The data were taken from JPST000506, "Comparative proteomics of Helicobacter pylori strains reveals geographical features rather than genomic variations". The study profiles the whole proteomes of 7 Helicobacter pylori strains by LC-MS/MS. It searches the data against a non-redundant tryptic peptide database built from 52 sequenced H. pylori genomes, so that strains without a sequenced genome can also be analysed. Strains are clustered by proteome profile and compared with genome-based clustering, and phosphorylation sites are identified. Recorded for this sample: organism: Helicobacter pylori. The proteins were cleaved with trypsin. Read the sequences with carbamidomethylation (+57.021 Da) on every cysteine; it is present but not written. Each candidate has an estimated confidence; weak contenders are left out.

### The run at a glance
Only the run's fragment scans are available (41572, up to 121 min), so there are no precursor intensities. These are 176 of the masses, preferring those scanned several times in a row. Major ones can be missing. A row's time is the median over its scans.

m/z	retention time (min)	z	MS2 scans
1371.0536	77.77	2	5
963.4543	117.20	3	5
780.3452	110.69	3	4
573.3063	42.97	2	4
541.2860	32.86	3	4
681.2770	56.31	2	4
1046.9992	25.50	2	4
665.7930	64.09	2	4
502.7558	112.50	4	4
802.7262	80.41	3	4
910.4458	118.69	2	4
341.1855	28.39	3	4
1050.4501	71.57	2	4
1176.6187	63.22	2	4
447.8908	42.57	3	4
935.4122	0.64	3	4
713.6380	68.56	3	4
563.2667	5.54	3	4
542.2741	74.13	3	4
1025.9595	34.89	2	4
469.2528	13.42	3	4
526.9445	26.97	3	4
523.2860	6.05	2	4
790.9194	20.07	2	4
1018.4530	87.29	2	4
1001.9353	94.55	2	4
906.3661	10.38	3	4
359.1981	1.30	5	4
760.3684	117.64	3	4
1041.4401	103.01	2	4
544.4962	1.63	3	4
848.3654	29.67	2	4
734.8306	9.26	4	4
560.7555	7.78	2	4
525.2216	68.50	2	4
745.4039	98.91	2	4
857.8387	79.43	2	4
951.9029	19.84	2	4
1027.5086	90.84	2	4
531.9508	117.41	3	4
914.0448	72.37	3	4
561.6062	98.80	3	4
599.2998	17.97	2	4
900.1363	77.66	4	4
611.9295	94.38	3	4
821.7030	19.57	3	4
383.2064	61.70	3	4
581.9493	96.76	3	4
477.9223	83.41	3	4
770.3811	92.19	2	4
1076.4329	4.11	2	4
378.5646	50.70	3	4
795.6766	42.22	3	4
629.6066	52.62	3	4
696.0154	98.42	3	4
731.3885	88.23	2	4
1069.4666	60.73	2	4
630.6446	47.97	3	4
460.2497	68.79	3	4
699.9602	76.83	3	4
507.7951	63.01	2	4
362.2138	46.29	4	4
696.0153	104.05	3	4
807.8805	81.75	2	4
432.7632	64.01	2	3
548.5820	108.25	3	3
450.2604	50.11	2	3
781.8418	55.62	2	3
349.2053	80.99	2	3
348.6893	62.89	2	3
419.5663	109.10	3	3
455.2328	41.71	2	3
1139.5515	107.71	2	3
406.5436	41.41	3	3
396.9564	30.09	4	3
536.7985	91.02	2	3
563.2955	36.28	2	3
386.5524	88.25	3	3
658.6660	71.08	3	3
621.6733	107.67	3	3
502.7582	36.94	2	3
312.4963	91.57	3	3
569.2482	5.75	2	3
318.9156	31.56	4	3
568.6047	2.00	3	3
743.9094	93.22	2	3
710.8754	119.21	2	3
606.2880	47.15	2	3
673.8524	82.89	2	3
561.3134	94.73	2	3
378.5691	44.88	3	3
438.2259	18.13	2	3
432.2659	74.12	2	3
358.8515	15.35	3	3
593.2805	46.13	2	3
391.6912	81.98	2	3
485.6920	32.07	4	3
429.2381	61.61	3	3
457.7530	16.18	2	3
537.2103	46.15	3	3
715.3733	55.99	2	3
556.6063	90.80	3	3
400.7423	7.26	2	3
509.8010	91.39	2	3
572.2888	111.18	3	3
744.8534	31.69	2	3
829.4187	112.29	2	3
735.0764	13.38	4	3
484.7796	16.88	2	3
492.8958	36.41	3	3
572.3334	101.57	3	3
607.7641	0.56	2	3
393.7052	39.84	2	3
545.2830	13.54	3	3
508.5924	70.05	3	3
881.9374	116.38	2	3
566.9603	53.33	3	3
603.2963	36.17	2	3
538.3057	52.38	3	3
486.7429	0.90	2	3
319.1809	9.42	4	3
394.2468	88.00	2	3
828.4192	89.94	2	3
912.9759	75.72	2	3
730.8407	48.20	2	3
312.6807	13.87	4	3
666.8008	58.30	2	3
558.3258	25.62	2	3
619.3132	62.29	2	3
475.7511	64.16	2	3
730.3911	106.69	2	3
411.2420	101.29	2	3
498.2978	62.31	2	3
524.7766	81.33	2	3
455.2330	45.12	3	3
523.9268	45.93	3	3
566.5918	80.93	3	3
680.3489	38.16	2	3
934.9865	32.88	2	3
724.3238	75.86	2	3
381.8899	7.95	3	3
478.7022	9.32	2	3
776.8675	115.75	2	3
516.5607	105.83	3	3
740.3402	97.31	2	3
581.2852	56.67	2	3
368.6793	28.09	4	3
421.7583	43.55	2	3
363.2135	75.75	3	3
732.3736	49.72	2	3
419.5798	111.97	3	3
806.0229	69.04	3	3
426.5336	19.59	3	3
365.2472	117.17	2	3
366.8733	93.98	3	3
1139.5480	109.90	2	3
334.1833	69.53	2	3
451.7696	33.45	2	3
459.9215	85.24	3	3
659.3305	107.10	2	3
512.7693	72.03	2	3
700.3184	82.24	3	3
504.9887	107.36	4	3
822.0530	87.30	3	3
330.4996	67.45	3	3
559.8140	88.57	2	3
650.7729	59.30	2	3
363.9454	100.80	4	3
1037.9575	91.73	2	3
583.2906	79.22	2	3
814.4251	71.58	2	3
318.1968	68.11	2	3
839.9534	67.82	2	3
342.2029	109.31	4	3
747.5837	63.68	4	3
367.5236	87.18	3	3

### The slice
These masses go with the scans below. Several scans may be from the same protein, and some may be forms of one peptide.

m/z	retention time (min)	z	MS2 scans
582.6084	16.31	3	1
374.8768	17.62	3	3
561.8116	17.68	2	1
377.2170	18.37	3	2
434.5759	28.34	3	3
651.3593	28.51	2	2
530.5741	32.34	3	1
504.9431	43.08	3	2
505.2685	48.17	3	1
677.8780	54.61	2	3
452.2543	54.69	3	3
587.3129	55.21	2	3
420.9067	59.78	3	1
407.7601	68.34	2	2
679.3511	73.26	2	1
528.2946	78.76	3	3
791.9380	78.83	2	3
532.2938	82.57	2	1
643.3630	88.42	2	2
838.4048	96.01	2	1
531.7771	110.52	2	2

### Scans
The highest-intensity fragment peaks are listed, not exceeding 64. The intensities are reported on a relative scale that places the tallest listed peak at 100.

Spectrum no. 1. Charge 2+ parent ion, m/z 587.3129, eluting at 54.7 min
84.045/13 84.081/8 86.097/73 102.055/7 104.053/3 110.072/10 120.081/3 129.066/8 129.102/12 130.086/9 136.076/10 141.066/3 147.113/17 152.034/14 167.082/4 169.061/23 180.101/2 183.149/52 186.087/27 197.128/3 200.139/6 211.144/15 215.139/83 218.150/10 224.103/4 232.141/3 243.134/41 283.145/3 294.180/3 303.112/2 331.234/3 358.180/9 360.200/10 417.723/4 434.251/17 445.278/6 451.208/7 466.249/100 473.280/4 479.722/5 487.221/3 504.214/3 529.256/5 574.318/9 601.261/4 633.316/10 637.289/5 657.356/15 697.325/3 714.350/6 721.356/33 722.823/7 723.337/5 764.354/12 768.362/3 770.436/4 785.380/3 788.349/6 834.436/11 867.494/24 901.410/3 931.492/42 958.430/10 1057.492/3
Proposed sequence: IEPIM(ox)ENLAK
How sure: firm, 99%
Source protein: DUF953 domain-containing protein (C2R72_00835, A0A2T6Q139)
Matched peaks: y1 = 147.113, y2 = 218.150, y3 = 331.234, y4 = 445.278, y5 = 574.318, y6 = 721.356, y7 = 834.436, y7 2+ = 417.723, y8 = 931.492, y8 2+ = 466.249, b2 = 243.134, y1-H2O = 129.102, y1-NH3 = 130.086, y2-H2O = 200.139, y6-CH4SO = 657.356, y7-CH4SO = 770.436, y8-CH4SO = 867.494, y8-CH4SO 2+ = 434.251, a2 = 215.139, internal PI-CO = 183.149, internal PI = 211.144, internal PIM(ox) = 358.180, internal EPIM(ox) = 487.221, internal IM(ox)EN = 504.214, internal PIM(ox)EN = 601.261, internal PIM(ox)ENL = 714.350, imm E-H2O = 84.045, imm K-NH3 = 84.081, imm L/I = 86.097, imm E = 102.055, imm M = 104.053
Probable second peptide in the scan: GQMGNSEVGHMCIGAGR (3+, m/z 587.59): b2 = 186.087, y2 = 232.141, y4 = 360.200, y5 = 473.280, y6 = 633.316, y7 = 764.354, y8 = 901.410, y9 = 958.430

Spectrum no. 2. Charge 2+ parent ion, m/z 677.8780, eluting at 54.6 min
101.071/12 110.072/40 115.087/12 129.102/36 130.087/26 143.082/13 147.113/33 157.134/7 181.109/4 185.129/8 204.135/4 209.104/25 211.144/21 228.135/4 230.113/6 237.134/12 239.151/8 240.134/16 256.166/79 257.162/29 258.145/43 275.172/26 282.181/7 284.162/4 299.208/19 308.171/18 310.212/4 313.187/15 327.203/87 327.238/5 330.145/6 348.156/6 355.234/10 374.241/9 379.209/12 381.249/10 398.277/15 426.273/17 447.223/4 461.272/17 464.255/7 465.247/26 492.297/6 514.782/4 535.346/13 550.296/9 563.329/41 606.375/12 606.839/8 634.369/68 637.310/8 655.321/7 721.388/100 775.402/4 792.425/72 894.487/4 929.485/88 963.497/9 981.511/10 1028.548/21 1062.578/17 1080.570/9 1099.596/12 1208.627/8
Proposed sequence: AALAVHAPYSVQK
How sure: firm, 99%
Source protein: Adenosine deaminase (HP_0267, O25046)
Matched peaks: y1 = 147.113, y2 = 275.172, y3 = 374.241, y4 = 461.272, y6 = 721.388, y7 = 792.425, y8 = 929.485, y8 2+ = 465.247, y9 = 1028.548, y9 2+ = 514.782, y10 = 1099.596, y10 2+ = 550.296, y11 2+ = 606.839, b2 = 143.082, b3 = 256.166, b4 = 327.203, b5 = 426.273, b6 = 563.329, b7 = 634.369, b9 = 894.487, b10 = 981.511, b11 = 1080.570, b12 = 1208.627, y1-H2O = 129.102, y1-NH3 = 130.087, y2-H2O = 257.162, y2-NH3 = 258.145, y7-NH3 = 775.402, b10-H2O = 963.497, b11-H2O = 1062.578, a2 = 115.087, a4 = 299.208, a5 = 398.277, a7 = 606.375, internal AL-CO = 157.134, internal HA-CO = 181.109, internal AL = 185.129, internal HA = 209.104, internal VQ = 228.135, internal VH = 237.134, internal AVH = 308.171, internal PYS-H2O = 330.145, internal PYS = 348.156, internal ALAV = 355.234, internal AVHA = 379.209, internal PYSV = 447.223, imm Q = 101.071, imm H = 110.072

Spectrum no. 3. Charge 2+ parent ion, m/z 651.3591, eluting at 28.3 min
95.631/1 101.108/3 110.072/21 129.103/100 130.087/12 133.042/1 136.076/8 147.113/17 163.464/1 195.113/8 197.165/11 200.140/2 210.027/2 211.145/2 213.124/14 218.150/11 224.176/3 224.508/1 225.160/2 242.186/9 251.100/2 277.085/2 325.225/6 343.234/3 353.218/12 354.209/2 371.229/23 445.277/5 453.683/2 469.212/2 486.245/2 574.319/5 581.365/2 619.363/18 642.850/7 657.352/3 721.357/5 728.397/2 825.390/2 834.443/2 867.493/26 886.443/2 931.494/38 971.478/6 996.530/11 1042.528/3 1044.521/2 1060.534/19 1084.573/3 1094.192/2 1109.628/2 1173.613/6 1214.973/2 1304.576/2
Relative to scan 1, the neutral mass is about 128.09 Da heavier. Recurring here: scan 1's y1, y2, y4, y5, y6, y7 and y8. Shifted by that mass: scan 1's b2 to 371.229 (b3 here).
Proposed sequence: KIEPIM(ox)ENLAK
How sure: firm, 99%
Source protein: DUF953 domain-containing protein (C2R72_00835, A0A2T6Q139)
Matched peaks: y1 = 147.113, y2 = 218.150, y4 = 445.277, y5 = 574.319, y6 = 721.357, y7 = 834.443, y8 = 931.494, y9 = 1060.534, y10 = 1173.613, b2 = 242.186, b3 = 371.229, b5 = 581.365, b6 = 728.397, b8 = 971.478, b8 2+ = 486.245, b9 = 1084.573, y1-H2O = 129.103, y1-NH3 = 130.087, y2-H2O = 200.140, y6-CH4SO = 657.352, y8-CH4SO = 867.493, y9-CH4SO = 996.530, y9-H2O = 1042.528, b2-H2O = 224.176, b2-NH3 = 225.160, b3-H2O = 353.218, a1 = 101.108, a3 = 343.234, parent-CH4SO 2+ = 619.363, parent-NH3 2+ = 642.850, internal PI = 211.145, internal M(ox)E = 277.085

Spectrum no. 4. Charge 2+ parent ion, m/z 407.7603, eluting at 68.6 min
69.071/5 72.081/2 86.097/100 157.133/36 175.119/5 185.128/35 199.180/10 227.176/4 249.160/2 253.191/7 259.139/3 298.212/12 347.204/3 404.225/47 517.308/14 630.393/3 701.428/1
Proposed sequence: IALLGATR
How sure: firm, 99%
Source protein: Adenosine deaminase (HP_0267, O25046)
Matched peaks: y1 = 175.119, y3 = 347.204, y4 = 404.225, y5 = 517.308, y6 = 630.393, y7 = 701.428, b2 = 185.128, b3 = 298.212, y2-NH3 = 259.139, a2 = 157.133, internal LL-CO = 199.180, internal LL = 227.176, imm L/I = 86.097

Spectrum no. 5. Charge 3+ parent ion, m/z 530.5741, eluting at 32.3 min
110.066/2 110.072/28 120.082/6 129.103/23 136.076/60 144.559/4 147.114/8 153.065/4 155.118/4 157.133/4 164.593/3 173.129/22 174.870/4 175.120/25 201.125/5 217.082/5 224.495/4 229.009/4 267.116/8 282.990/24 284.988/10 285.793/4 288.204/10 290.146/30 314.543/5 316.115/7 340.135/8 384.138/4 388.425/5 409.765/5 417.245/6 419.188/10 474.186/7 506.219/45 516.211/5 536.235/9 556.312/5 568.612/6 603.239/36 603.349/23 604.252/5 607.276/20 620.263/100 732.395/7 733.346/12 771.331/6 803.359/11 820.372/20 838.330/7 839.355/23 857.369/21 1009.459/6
Proposed sequence: KYDEAYSLNSEDR
How sure: firm, 99%
Source protein: Uncharacterized protein (AA973_00480, A0A1A9H8Q0)
Matched peaks: y1 = 175.120, y2 = 290.146, y3 = 419.188, y4 = 506.219, y5 = 620.263, y6 = 733.346, y7 = 820.372, b4 = 536.235, b5 = 607.276, b7 = 857.369, y5-NH3 = 603.239, y7-NH3 = 803.359, b7-H2O = 839.355, internal SL-CO = 173.129, internal SL = 201.125, internal SE = 217.082, internal DEA = 316.115, imm Y = 136.076

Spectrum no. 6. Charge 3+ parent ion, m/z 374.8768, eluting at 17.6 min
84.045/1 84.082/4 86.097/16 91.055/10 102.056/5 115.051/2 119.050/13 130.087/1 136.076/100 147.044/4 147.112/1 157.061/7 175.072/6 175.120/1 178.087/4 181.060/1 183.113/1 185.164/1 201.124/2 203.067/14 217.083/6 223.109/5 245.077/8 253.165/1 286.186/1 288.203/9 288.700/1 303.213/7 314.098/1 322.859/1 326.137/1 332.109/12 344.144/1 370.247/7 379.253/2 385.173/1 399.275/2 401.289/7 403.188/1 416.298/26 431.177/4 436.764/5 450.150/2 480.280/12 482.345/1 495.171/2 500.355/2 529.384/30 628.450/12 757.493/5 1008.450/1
Proposed sequence: YSDEVIIRK
How sure: firm, 99%
Source protein: Large ribosomal subunit protein uL6 (rplF, P56034)
Matched peaks: y1 = 147.112, y2 = 303.213, y3 = 416.298, y4 = 529.384, y5 = 628.450, y6 = 757.493, y6 2+ = 379.253, y7 2+ = 436.764, y8 2+ = 480.280, b4 = 495.171, y1-NH3 = 130.087, y2-NH3 = 286.186, y3-NH3 = 399.275, y6-H2O 2+ = 370.247, a2 = 223.109, internal SD-CO = 175.072, internal SD = 203.067, internal DE-CO = 217.083, internal DE = 245.077, internal SDE-H2O = 314.098, internal DEV-H2O = 326.137, internal SDE = 332.109, internal DEV = 344.144, internal SDEV = 431.177, internal VIIR = 482.345, imm E-H2O = 84.045, imm K-NH3 = 84.082, imm L/I = 86.097, imm E = 102.056, imm Y = 136.076

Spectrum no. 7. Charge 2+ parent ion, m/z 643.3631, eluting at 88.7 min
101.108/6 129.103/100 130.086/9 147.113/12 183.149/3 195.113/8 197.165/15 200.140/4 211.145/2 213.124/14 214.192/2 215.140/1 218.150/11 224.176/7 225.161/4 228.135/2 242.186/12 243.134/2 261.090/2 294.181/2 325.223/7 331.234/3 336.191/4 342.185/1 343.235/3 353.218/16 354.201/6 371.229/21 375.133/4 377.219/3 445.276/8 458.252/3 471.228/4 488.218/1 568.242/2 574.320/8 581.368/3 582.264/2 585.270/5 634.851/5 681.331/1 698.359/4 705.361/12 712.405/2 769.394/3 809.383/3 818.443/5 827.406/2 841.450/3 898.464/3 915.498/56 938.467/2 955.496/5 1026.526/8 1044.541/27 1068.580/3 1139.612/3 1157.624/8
Against scan 3, this peptide measures about 15.99 Da lighter. The peaks in common include that scan's b2, b3, b5, y1, y2, y4 and y5. Moved by the same mass: scan 3's b6 to 712.405, b8 to 955.496, b9 to 1068.580, y6 to 705.361, y7 to 818.443.
Proposed sequence: KIEPIMENLAK
How sure: firm, 99%
Source protein: DUF953 domain-containing protein (C2R72_00835, A0A2T6Q139)
Matched peaks: y1 = 147.113, y2 = 218.150, y3 = 331.234, y4 = 445.276, y5 = 574.320, y6 = 705.361, y7 = 818.443, y8 = 915.498, y8 2+ = 458.252, y9 = 1044.541, y10 = 1157.624, b2 = 242.186, b3 = 371.229, b5 = 581.368, b6 = 712.405, b7 = 841.450, b8 = 955.496, b9 = 1068.580, b10 = 1139.612, y1-H2O = 129.103, y1-NH3 = 130.086, y2-H2O = 200.140, y8-NH3 = 898.464, y9-H2O = 1026.526, b2-H2O = 224.176, b2-NH3 = 225.161, b3-H2O = 353.218, b3-NH3 = 354.201, b8-NH3 = 938.467, a1 = 101.108, a2 = 214.192, a3 = 343.235, parent-NH3 2+ = 634.851, internal PI-CO = 183.149, internal PI = 211.145, internal IE-CO = 215.140, internal NL = 228.135, internal IE = 243.134, internal ME = 261.090, internal PIM = 342.185, internal MEN = 375.133, internal EPIM = 471.228, internal IMEN = 488.218, internal PIMEN = 585.270, internal PIMENL = 698.359

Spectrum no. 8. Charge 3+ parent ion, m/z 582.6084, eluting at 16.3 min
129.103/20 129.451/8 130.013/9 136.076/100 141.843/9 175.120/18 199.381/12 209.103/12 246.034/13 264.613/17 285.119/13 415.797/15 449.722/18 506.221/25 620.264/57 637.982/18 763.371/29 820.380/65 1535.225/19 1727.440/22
Against scan 5, the neutral mass is about 156.10 Da heavier. Recurring here: scan 5's y1, y4, y5 and y7. Shifted by that mass: scan 5's b5 to 763.371 (b6 here).
Proposed sequence: RKYDEAYSLNSEDR
How sure: good, 90%
Source protein: Uncharacterized protein (AA973_00480, A0A1A9H8Q0)
Matched peaks: y1 = 175.120, y4 = 506.221, y5 = 620.264, y7 = 820.380, b6 = 763.371, imm Y = 136.076

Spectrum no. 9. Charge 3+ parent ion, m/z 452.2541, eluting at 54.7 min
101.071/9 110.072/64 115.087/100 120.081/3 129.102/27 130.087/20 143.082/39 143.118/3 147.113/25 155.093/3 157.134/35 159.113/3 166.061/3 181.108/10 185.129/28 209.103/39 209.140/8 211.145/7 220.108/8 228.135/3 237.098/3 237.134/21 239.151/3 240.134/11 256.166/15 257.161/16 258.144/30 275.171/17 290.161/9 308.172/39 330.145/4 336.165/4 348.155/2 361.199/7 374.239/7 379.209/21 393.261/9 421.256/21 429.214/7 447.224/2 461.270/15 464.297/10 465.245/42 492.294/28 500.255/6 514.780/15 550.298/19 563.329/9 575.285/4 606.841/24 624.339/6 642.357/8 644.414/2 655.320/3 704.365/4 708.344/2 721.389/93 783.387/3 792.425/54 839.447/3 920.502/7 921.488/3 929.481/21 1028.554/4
Same neutral mass as scan 2, at another charge and at about the same time. Shared peaks include that scan's y6, y7, y8, y8 2+, y9, y9 2+, y10 2+ and y11 2+.
Proposed sequence: AALAVHAPYSVQK
How sure: firm, 99%
Source protein: Adenosine deaminase (HP_0267, O25046)
Matched peaks: y1 = 147.113, y2 = 275.171, y3 = 374.239, y4 = 461.270, y5 = 624.339, y6 = 721.389, y6 2+ = 361.199, y7 = 792.425, y8 = 929.481, y8 2+ = 465.245, y9 = 1028.554, y9 2+ = 514.780, y10 2+ = 550.298, y11 2+ = 606.841, y12 2+ = 642.357, b2 = 143.082, b3 = 256.166, b6 = 563.329, y1-H2O = 129.102, y1-NH3 = 130.087, y2-H2O = 257.161, y2-NH3 = 258.144, y6-NH3 = 704.365, a2 = 115.087, internal AL-CO = 157.134, internal HA-CO = 181.108, internal AL = 185.129, internal HA = 209.103, internal VH-CO = 209.140, internal VQ = 228.135, internal VH = 237.134, internal AVH = 308.172, internal PYS-H2O = 330.145, internal PYS = 348.155, internal AVHA = 379.209, internal LAVH = 421.256, internal PYSV = 447.224, internal PYSVQ = 575.285, imm Q = 101.071, imm H = 110.072

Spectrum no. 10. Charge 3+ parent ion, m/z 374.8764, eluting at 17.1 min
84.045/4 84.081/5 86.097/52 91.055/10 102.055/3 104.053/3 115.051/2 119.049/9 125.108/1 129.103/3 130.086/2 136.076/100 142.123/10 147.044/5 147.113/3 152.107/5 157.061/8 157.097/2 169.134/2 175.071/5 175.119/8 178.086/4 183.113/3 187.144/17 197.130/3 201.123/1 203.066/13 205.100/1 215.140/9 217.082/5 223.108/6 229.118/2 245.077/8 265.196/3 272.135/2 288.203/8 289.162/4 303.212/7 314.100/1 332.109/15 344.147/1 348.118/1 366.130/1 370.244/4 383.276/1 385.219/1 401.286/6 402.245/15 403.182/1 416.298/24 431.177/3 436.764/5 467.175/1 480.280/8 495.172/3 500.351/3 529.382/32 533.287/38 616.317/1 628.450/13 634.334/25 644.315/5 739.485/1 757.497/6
The same precursor as scan 6. The peaks in common include scan 6's y1, y2, y3, y4, y5, y6, y7 2+ and y8 2+.
Proposed sequence: YSDEVIIRK
How sure: firm, 99%
Source protein: Large ribosomal subunit protein uL6 (rplF, P56034)
Matched peaks: y1 = 147.113, y2 = 303.212, y3 = 416.298, y4 = 529.382, y4 2+ = 265.196, y5 = 628.450, y6 = 757.497, y7 2+ = 436.764, y8 2+ = 480.280, b3 = 366.130, b4 = 495.172, y1-H2O = 129.103, y1-NH3 = 130.086, y6-H2O = 739.485, y6-H2O 2+ = 370.244, b3-H2O = 348.118, a2 = 223.108, a4 = 467.175, internal SD-CO = 175.071, internal EV-CO = 201.123, internal SD = 203.066, internal DE-CO = 217.082, internal EV = 229.118, internal DE = 245.077, internal SDE-H2O = 314.100, internal SDE = 332.109, internal DEV = 344.147, internal IIR = 383.276, internal SDEV = 431.177, imm E-H2O = 84.045, imm K-NH3 = 84.081, imm L/I = 86.097, imm E = 102.055, imm Y = 136.076

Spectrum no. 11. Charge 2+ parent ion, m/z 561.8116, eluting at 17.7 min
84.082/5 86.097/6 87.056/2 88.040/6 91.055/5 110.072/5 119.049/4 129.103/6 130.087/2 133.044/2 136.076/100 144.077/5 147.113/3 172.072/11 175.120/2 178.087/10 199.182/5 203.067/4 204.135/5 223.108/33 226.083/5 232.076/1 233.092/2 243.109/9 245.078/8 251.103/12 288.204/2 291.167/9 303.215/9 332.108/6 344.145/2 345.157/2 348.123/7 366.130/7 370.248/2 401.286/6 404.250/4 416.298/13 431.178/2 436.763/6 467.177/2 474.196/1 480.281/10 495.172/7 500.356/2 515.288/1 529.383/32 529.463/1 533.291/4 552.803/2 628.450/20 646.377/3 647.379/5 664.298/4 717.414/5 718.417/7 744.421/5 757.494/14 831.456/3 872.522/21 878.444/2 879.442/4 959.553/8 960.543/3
The same neutral mass as scan 6, at another charge and at about the same time. Recurring here: that scan's y1, y2, y3, y4, y5, y6, y7 2+ and y8 2+.
Proposed sequence: YSDEVIIRK
How sure: firm, 99%
Source protein: Large ribosomal subunit protein uL6 (rplF, P56034)
Matched peaks: y1 = 147.113, y2 = 303.215, y3 = 416.298, y4 = 529.383, y5 = 628.450, y6 = 757.494, y7 = 872.522, y7 2+ = 436.763, y8 = 959.553, y8 2+ = 480.281, b2 = 251.103, b3 = 366.130, b4 = 495.172, y1-H2O = 129.103, y1-NH3 = 130.087, y6-H2O 2+ = 370.248, b2-H2O = 233.092, b3-H2O = 348.123, a2 = 223.108, a4 = 467.177, parent-H2O 2+ = 552.803, internal SD = 203.067, internal DE = 245.078, internal SDE = 332.108, internal DEV = 344.145, internal SDEV = 431.178, imm K-NH3 = 84.082, imm L/I = 86.097, imm D = 88.040, imm Y = 136.076
Probable second peptide in the scan: NGACAIEISGK (2+, m/z 560.28): b2 = 172.072, y2 = 204.135, b3 = 243.109, y3 = 291.167, y4 = 404.250, y5 = 533.291, y6 = 646.377, y7 = 717.414

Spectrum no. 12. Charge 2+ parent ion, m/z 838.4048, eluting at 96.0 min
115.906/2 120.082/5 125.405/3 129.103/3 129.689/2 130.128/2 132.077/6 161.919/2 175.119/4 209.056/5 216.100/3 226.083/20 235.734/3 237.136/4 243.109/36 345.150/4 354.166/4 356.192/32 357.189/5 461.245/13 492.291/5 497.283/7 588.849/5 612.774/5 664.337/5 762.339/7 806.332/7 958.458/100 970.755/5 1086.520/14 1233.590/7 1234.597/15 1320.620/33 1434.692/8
Proposed sequence: NQLSFQPVGEDAQSR
How sure: firm, 99%
Source protein: Large ribosomal subunit protein uL6 (rplF, P56034)
Matched peaks: y1 = 175.119, y4 = 461.245, y7 = 762.339, y9 = 958.458, y10 = 1086.520, y11 = 1233.590, y12 = 1320.620, b2 = 243.109, b3 = 356.192, b2-NH3 = 226.083, imm F = 120.082

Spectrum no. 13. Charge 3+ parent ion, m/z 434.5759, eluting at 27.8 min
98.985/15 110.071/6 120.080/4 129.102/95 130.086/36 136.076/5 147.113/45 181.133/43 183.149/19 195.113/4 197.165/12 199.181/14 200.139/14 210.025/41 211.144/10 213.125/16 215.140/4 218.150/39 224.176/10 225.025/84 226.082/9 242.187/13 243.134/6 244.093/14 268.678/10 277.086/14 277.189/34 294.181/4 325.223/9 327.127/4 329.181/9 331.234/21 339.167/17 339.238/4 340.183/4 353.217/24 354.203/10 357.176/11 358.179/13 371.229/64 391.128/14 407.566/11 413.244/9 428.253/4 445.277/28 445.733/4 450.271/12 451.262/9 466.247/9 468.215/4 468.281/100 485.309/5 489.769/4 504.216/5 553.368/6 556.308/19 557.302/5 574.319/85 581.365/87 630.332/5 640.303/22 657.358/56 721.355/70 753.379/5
The same neutral mass as scan 3, in a different charge state and at about the same time. Recurring here: that scan's b2, b3, b5, y1, y2, y4, y5 and y6.
Proposed sequence: KIEPIM(ox)ENLAK
How sure: firm, 99%
Source protein: DUF953 domain-containing protein (C2R72_00835, A0A2T6Q139)
Matched peaks: y1 = 147.113, y2 = 218.150, y3 = 331.234, y4 = 445.277, y5 = 574.319, y6 = 721.355, y8 2+ = 466.247, b2 = 242.187, b3 = 371.229, b4 = 468.281, b5 = 581.365, y1-H2O = 129.102, y1-NH3 = 130.086, y2-H2O = 200.139, y4-NH3 = 428.253, y5-H2O = 556.308, y6-CH4SO = 657.358, b2-H2O = 224.176, b3-H2O = 353.217, b3-NH3 = 354.203, b4-H2O = 450.271, a5 = 553.368, parent-CH4SO 3+ = 413.244, internal PI-CO = 183.149, internal PI = 211.144, internal IE-CO = 215.140, internal EN-H2O = 226.082, internal IE = 243.134, internal EN = 244.093, internal M(ox)E = 277.086, internal ENL-H2O = 339.167, internal ENL = 357.176, internal PIM(ox) = 358.179, internal M(ox)EN = 391.128, internal IM(ox)EN = 504.216

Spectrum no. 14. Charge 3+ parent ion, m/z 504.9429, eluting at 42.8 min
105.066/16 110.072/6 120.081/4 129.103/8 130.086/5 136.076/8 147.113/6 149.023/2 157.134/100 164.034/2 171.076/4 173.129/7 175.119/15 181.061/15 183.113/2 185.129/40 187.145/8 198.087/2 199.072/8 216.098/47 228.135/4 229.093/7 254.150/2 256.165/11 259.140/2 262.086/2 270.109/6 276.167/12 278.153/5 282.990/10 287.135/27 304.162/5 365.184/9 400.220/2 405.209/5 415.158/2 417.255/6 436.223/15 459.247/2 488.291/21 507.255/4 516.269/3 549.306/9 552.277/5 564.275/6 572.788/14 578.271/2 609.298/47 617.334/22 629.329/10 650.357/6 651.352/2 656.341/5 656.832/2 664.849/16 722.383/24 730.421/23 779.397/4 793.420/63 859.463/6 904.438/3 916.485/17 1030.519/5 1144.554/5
Proposed sequence: ALALNNGEIEANKR
How sure: firm, 99%
Source protein: Adenosine deaminase (HP_0267, O25046)
Matched peaks: y1 = 175.119, y3 = 417.255, y4 = 488.291, y5 = 617.334, y6 = 730.421, y7 = 859.463, y8 = 916.485, y9 = 1030.519, y10 = 1144.554, y10 2+ = 572.788, y11 2+ = 629.329, y12 2+ = 664.849, b2 = 185.129, b3 = 256.165, y9-NH3 2+ = 507.255, y10-NH3 2+ = 564.275, y12-NH3 2+ = 656.341, a2 = 157.134, internal LN = 228.135, internal NN = 229.093, internal NNGE = 415.158

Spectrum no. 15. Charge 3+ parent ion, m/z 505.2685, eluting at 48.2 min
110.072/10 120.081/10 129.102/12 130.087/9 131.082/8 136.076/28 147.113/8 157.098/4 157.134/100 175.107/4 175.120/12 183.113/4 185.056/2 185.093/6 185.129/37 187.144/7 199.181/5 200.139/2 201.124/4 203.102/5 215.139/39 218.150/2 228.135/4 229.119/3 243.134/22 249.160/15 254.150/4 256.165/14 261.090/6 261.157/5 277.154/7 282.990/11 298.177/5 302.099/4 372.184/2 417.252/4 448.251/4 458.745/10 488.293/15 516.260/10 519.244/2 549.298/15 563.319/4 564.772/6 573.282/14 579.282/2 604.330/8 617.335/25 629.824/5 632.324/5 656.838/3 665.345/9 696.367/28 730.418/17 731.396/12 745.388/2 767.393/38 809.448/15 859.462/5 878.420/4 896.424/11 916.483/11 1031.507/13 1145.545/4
Compared with scan 14, the neutral mass is about 0.98 Da heavier. Recurring here: scan 14's b3, y1, y3, y4, y5, y6, y7 and y8. Shifted by that mass, divided by the ion's charge: that scan's y9 to 1031.507, y10 to 1145.545, y10 2+ to 573.282, y11 2+ to 629.824, y12 2+ to 665.345.
Proposed sequence: ALALNN(deam)GEIEANKR
How sure: firm, 99%
Source protein: Adenosine deaminase (HP_0267, O25046)
Matched peaks: y1 = 175.120, y3 = 417.252, y4 = 488.293, y5 = 617.335, y6 = 730.418, y7 = 859.462, y8 = 916.483, y8 2+ = 458.745, y9 = 1031.507, y9 2+ = 516.260, y10 = 1145.545, y10 2+ = 573.282, y11 2+ = 629.824, y12 2+ = 665.345, b2 = 185.129, b3 = 256.165, y10-NH3 2+ = 564.772, y12-NH3 2+ = 656.838, a2 = 157.134, internal LN-CO = 200.139, internal EI-CO = 215.139, internal LN = 228.135, internal EI = 243.134, internal N(deam)GE = 302.099

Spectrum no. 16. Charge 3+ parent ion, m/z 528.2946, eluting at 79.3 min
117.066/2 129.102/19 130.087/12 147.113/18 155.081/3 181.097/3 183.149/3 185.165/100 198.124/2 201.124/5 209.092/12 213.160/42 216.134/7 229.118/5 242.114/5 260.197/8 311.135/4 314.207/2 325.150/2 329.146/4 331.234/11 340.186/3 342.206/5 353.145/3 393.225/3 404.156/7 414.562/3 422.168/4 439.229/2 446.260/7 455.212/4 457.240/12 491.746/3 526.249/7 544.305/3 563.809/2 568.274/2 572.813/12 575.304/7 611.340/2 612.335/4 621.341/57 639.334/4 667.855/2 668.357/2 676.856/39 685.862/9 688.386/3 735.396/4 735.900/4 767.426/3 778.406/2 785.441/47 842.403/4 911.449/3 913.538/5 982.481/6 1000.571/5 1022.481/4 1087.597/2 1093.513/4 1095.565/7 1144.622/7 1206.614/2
Proposed sequence: LVEPGSSKPIEDALK
How sure: tentative, 50%
Other contenders: LVEPGSSKPIEDAIK (tentative, 50%)
Mass alone cannot separate the I and L versions.
Source protein: DUF953 domain-containing protein (C2R72_00835, A0A2T6Q139)
Matched peaks (first sequence): y1 = 147.113, y2 = 260.197, y3 = 331.234, y4 = 446.260, y5 = 575.304, y6 = 688.386, y7 = 785.441, y7 2+ = 393.225, y8 = 913.538, y9 = 1000.571, y10 = 1087.597, y10 2+ = 544.305, y11 = 1144.622, y11 2+ = 572.813, y12 2+ = 621.341, y12 3+ = 414.562, y13 2+ = 685.862, y14 2+ = 735.396, b2 = 213.160, b3 = 342.206, y1-H2O = 129.102, y1-NH3 = 130.087, y7-H2O = 767.426, y11-H2O 2+ = 563.809, y12-H2O 2+ = 612.335, y13-H2O 2+ = 676.856, a2 = 185.165, a3 = 314.207, internal PG = 155.081, internal SK-H2O = 198.124, internal VE-CO = 201.124, internal SK = 216.134, internal VE = 229.118, internal PGS = 242.114, internal PGSS = 329.146, internal PIE = 340.186, internal PIED = 455.212, internal PGSSK = 457.240, internal PIEDA = 526.249, internal PIEDAL = 639.334, y14 2+ iso1 = 735.900

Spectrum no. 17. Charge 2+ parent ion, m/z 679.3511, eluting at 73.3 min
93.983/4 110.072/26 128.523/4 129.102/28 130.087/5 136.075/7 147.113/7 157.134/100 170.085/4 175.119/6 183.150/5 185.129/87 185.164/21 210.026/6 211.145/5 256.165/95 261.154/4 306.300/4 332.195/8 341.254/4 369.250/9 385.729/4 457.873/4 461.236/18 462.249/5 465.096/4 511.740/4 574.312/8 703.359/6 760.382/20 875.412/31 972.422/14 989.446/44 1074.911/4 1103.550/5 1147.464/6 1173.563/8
Against scan 15, the neutral mass is about 156.10 Da lighter. Shared peaks include that scan's b2 and b3. Shifted by that mass: that scan's y3 to 261.154 (y2 here), y4 to 332.195 (y3 here), y5 to 461.236 (y4 here), y6 to 574.312 (y5 here), y7 to 703.359 (y6 here).
Proposed sequence: ALALNN(deam)GEIEANK
How sure: firm, 99%
Source protein: Adenosine deaminase (HP_0267, O25046)
Matched peaks: y1 = 147.113, y2 = 261.154, y3 = 332.195, y4 = 461.236, y5 = 574.312, y6 = 703.359, y7 = 760.382, y8 = 875.412, y9 = 989.446, y11 = 1173.563, b2 = 185.129, b3 = 256.165, b4 = 369.250, y1-H2O = 129.102, y1-NH3 = 130.087, y9-NH3 = 972.422, a2 = 157.134, a4 = 341.254

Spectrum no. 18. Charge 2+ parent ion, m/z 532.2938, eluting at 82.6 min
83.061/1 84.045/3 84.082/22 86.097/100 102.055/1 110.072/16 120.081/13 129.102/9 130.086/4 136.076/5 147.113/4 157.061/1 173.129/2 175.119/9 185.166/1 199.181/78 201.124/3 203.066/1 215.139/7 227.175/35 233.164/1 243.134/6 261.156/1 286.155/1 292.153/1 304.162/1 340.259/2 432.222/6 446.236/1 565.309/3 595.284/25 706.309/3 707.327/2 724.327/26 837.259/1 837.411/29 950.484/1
Proposed sequence: ILLEYQER
How sure: firm, 99%
Source protein: Uncharacterized protein (AA973_00480, A0A1A9H8Q0)
Matched peaks: y1 = 175.119, y2 = 304.162, y3 = 432.222, y4 = 595.284, y5 = 724.327, y6 = 837.411, b2 = 227.175, b3 = 340.259, y2-H2O = 286.155, a2 = 199.181, internal LE-CO = 215.139, internal LE = 243.134, imm E-H2O = 84.045, imm L/I = 86.097, imm E = 102.055, imm Y = 136.076

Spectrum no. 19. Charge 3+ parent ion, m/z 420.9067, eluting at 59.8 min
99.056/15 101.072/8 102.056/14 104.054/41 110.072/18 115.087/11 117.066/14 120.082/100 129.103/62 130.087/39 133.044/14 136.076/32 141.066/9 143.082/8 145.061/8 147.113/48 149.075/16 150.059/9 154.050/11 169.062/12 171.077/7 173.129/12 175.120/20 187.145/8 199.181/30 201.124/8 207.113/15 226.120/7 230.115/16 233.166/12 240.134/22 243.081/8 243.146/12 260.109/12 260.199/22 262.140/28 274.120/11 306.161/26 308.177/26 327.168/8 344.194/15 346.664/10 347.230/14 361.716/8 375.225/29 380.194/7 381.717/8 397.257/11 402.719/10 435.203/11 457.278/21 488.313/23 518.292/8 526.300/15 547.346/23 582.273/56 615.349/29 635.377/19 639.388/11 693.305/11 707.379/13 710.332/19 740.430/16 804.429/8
Proposed sequence: KNTLPCSLSIK
How sure: good, 90%
Source protein: Uncharacterized protein (AA973_00480, A0A1A9H8Q0)
Matched peaks: y1 = 147.113, y2 = 260.199, y3 = 347.230, y5 = 547.346, y6 = 707.379, y7 = 804.429, y7 2+ = 402.719, b2 = 243.146, b3 = 344.194, b4 = 457.278, y1-H2O = 129.103, y1-NH3 = 130.087, b2-NH3 = 226.120, b3-NH3 = 327.168, imm C(cam) = 133.044

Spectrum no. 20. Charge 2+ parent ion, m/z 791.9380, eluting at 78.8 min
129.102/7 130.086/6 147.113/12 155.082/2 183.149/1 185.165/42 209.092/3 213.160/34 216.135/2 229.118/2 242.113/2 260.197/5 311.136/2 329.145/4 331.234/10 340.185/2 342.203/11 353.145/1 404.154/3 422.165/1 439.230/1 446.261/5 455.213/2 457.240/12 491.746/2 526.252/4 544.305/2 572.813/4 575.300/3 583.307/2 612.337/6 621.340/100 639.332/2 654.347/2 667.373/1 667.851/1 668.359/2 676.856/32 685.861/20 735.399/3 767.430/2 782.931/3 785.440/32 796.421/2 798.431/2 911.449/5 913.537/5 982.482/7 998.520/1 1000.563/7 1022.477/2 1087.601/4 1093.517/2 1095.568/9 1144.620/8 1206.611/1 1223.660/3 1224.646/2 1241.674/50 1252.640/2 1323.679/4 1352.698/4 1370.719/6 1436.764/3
Proposed sequence: LVEPGSSKPIEDALK
How sure: tentative, 50%
Other contenders: LVEPGSSKPIEDAIK (tentative, 50%)
Mass alone cannot separate the I and L versions.
Source protein: DUF953 domain-containing protein (C2R72_00835, A0A2T6Q139)
Matched peaks (first sequence): y1 = 147.113, y2 = 260.197, y3 = 331.234, y4 = 446.261, y5 = 575.300, y7 = 785.440, y8 = 913.537, y9 = 1000.563, y10 = 1087.601, y10 2+ = 544.305, y11 = 1144.620, y11 2+ = 572.813, y12 = 1241.674, y12 2+ = 621.340, y13 = 1370.719, y13 2+ = 685.861, y14 2+ = 735.399, b2 = 213.160, b3 = 342.203, b6 = 583.307, b8 = 798.431, b12 = 1252.640, b13 = 1323.679, b14 = 1436.764, y1-H2O = 129.102, y1-NH3 = 130.086, y7-H2O = 767.430, y12-H2O = 1223.660, y12-NH3 = 1224.646, y12-H2O 2+ = 612.337, y13-H2O = 1352.698, y13-H2O 2+ = 676.856, a2 = 185.165, parent-H2O 2+ = 782.931, internal PG = 155.082, internal SK = 216.135, internal VE = 229.118, internal PGS = 242.113, internal PGSS = 329.145, internal PIE = 340.185, internal PIED = 455.213, internal PGSSK = 457.240, internal PIEDA = 526.252, internal PIEDAL = 639.332

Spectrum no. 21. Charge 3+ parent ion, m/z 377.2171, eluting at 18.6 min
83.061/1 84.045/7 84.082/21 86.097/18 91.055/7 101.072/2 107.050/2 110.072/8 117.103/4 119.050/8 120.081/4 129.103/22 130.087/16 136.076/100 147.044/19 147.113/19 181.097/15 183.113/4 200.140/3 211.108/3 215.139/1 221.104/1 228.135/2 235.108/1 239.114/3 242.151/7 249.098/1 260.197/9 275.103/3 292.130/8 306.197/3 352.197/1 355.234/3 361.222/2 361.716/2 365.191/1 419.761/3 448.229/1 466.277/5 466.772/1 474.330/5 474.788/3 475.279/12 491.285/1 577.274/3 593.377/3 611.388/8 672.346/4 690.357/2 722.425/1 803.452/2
Proposed sequence: YQVQHTILK
How sure: firm, 99%
Source protein: Uncharacterized protein (AA973_00480, A0A1A9H8Q0)
Matched peaks: y1 = 147.113, y2 = 260.197, y4 = 474.330, y5 = 611.388, y5 2+ = 306.197, y7 2+ = 419.761, b2 = 292.130, y1-H2O = 129.103, y1-NH3 = 130.087, y5-H2O = 593.377, y6-NH3 = 722.425, y6-H2O 2+ = 361.222, y6-NH3 2+ = 361.716, y8-H2O 2+ = 474.788, y8-NH3 2+ = 475.279, b2-NH3 = 275.103, internal QV-CO = 200.140, internal TI = 215.139, internal HT-H2O = 221.104, internal QV = 228.135, internal HT = 239.114, internal HTI = 352.197, internal VQH = 365.191, imm Q-NH3 = 84.045, imm K-NH3 = 84.082, imm L/I = 86.097, imm Q = 101.072, imm H = 110.072, imm Y = 136.076

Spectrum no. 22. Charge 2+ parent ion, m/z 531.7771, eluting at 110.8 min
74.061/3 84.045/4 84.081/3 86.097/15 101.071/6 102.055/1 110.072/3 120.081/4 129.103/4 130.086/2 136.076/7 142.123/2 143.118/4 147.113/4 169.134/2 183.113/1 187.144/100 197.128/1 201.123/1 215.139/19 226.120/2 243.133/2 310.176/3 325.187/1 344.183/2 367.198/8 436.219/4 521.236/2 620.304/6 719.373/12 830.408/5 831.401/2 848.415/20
Proposed sequence: TLEVN(-nh3)GVGYK
How sure: fair, 70%
Other contenders: something else (speculative, 30%)
Source protein: Large ribosomal subunit protein uL6 (rplF, P56034), if the peptide is right
Matched peaks: y1 = 147.113, y2 = 310.176, y3 = 367.198, y6 = 620.304, y7 = 719.373, y8 = 848.415, b2 = 215.139, b3 = 344.183, y1-H2O = 129.103, y1-NH3 = 130.086, y8-H2O = 830.408, b2-H2O = 197.128, a1 = 74.061, a2 = 187.144, internal LE = 243.133, imm E-H2O = 84.045, imm K-NH3 = 84.081, imm L/I = 86.097, imm E = 102.055, imm Y = 136.076

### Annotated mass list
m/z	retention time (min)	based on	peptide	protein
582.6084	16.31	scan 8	RKYDEAYSLNSEDR	Uncharacterized protein (A0A1A9H8Q0)
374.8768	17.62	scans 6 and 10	YSDEVIIRK	rplF
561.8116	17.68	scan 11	YSDEVIIRK	rplF
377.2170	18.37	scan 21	YQVQHTILK	Uncharacterized protein (A0A1A9H8Q0)
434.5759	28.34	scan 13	KIEPIM(ox)ENLAK	DUF953 domain-containing protein (A0A2T6Q139)
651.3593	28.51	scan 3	KIEPIM(ox)ENLAK	DUF953 domain-containing protein (A0A2T6Q139)
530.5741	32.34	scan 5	KYDEAYSLNSEDR	Uncharacterized protein (A0A1A9H8Q0)
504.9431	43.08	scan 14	ALALNNGEIEANKR	HP_0267
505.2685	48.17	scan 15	ALALNN(deam)GEIEANKR	HP_0267
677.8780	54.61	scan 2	AALAVHAPYSVQK	HP_0267
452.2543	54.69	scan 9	AALAVHAPYSVQK	HP_0267
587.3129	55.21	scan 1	IEPIM(ox)ENLAK	DUF953 domain-containing protein (A0A2T6Q139)
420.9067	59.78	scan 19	KNTLPCSLSIK	Uncharacterized protein (A0A1A9H8Q0)
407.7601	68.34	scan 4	IALLGATR	HP_0267
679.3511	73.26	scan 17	ALALNN(deam)GEIEANK	HP_0267
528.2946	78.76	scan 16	LVEPGSSKPIEDALK (I or L uncertain)	DUF953 domain-containing protein (A0A2T6Q139)
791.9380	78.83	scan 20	LVEPGSSKPIEDALK (I or L uncertain)	DUF953 domain-containing protein (A0A2T6Q139)
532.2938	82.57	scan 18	ILLEYQER	Uncharacterized protein (A0A1A9H8Q0)
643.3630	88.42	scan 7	KIEPIMENLAK	DUF953 domain-containing protein (A0A2T6Q139)
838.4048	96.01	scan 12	NQLSFQPVGEDAQSR	rplF
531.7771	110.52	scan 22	TLEVN(-nh3)GVGYK (uncertain)	rplF, if the peptide is right

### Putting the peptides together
- Scans 1, 3, 7, 13, 16 and 20: 3 peptides of DUF953 domain-containing protein (C2R72_00835, A0A2T6Q139). These scans cover residues 33-43 and 87-101 of its 104 residues.
- Scans 2, 4, 9, 14, 15 and 17: 4 peptides of Adenosine deaminase (HP_0267, O25046). These scans cover residues 175-187, 345-352 and 357-370 of its 409 residues.
- Scans 5, 8, 18, 19 and 21: 5 peptides of Uncharacterized protein (AA973_00480, A0A1A9H8Q0). These scans cover residues 6-16, 127-135 and 140-161 of its 176 residues.
- Scans 6, 10, 11 and 12: 2 peptides of Large ribosomal subunit protein uL6 (rplF, P56034). These scans cover residues 48-62 and 163-171 of its 178 residues. Scan 22 may belong here too.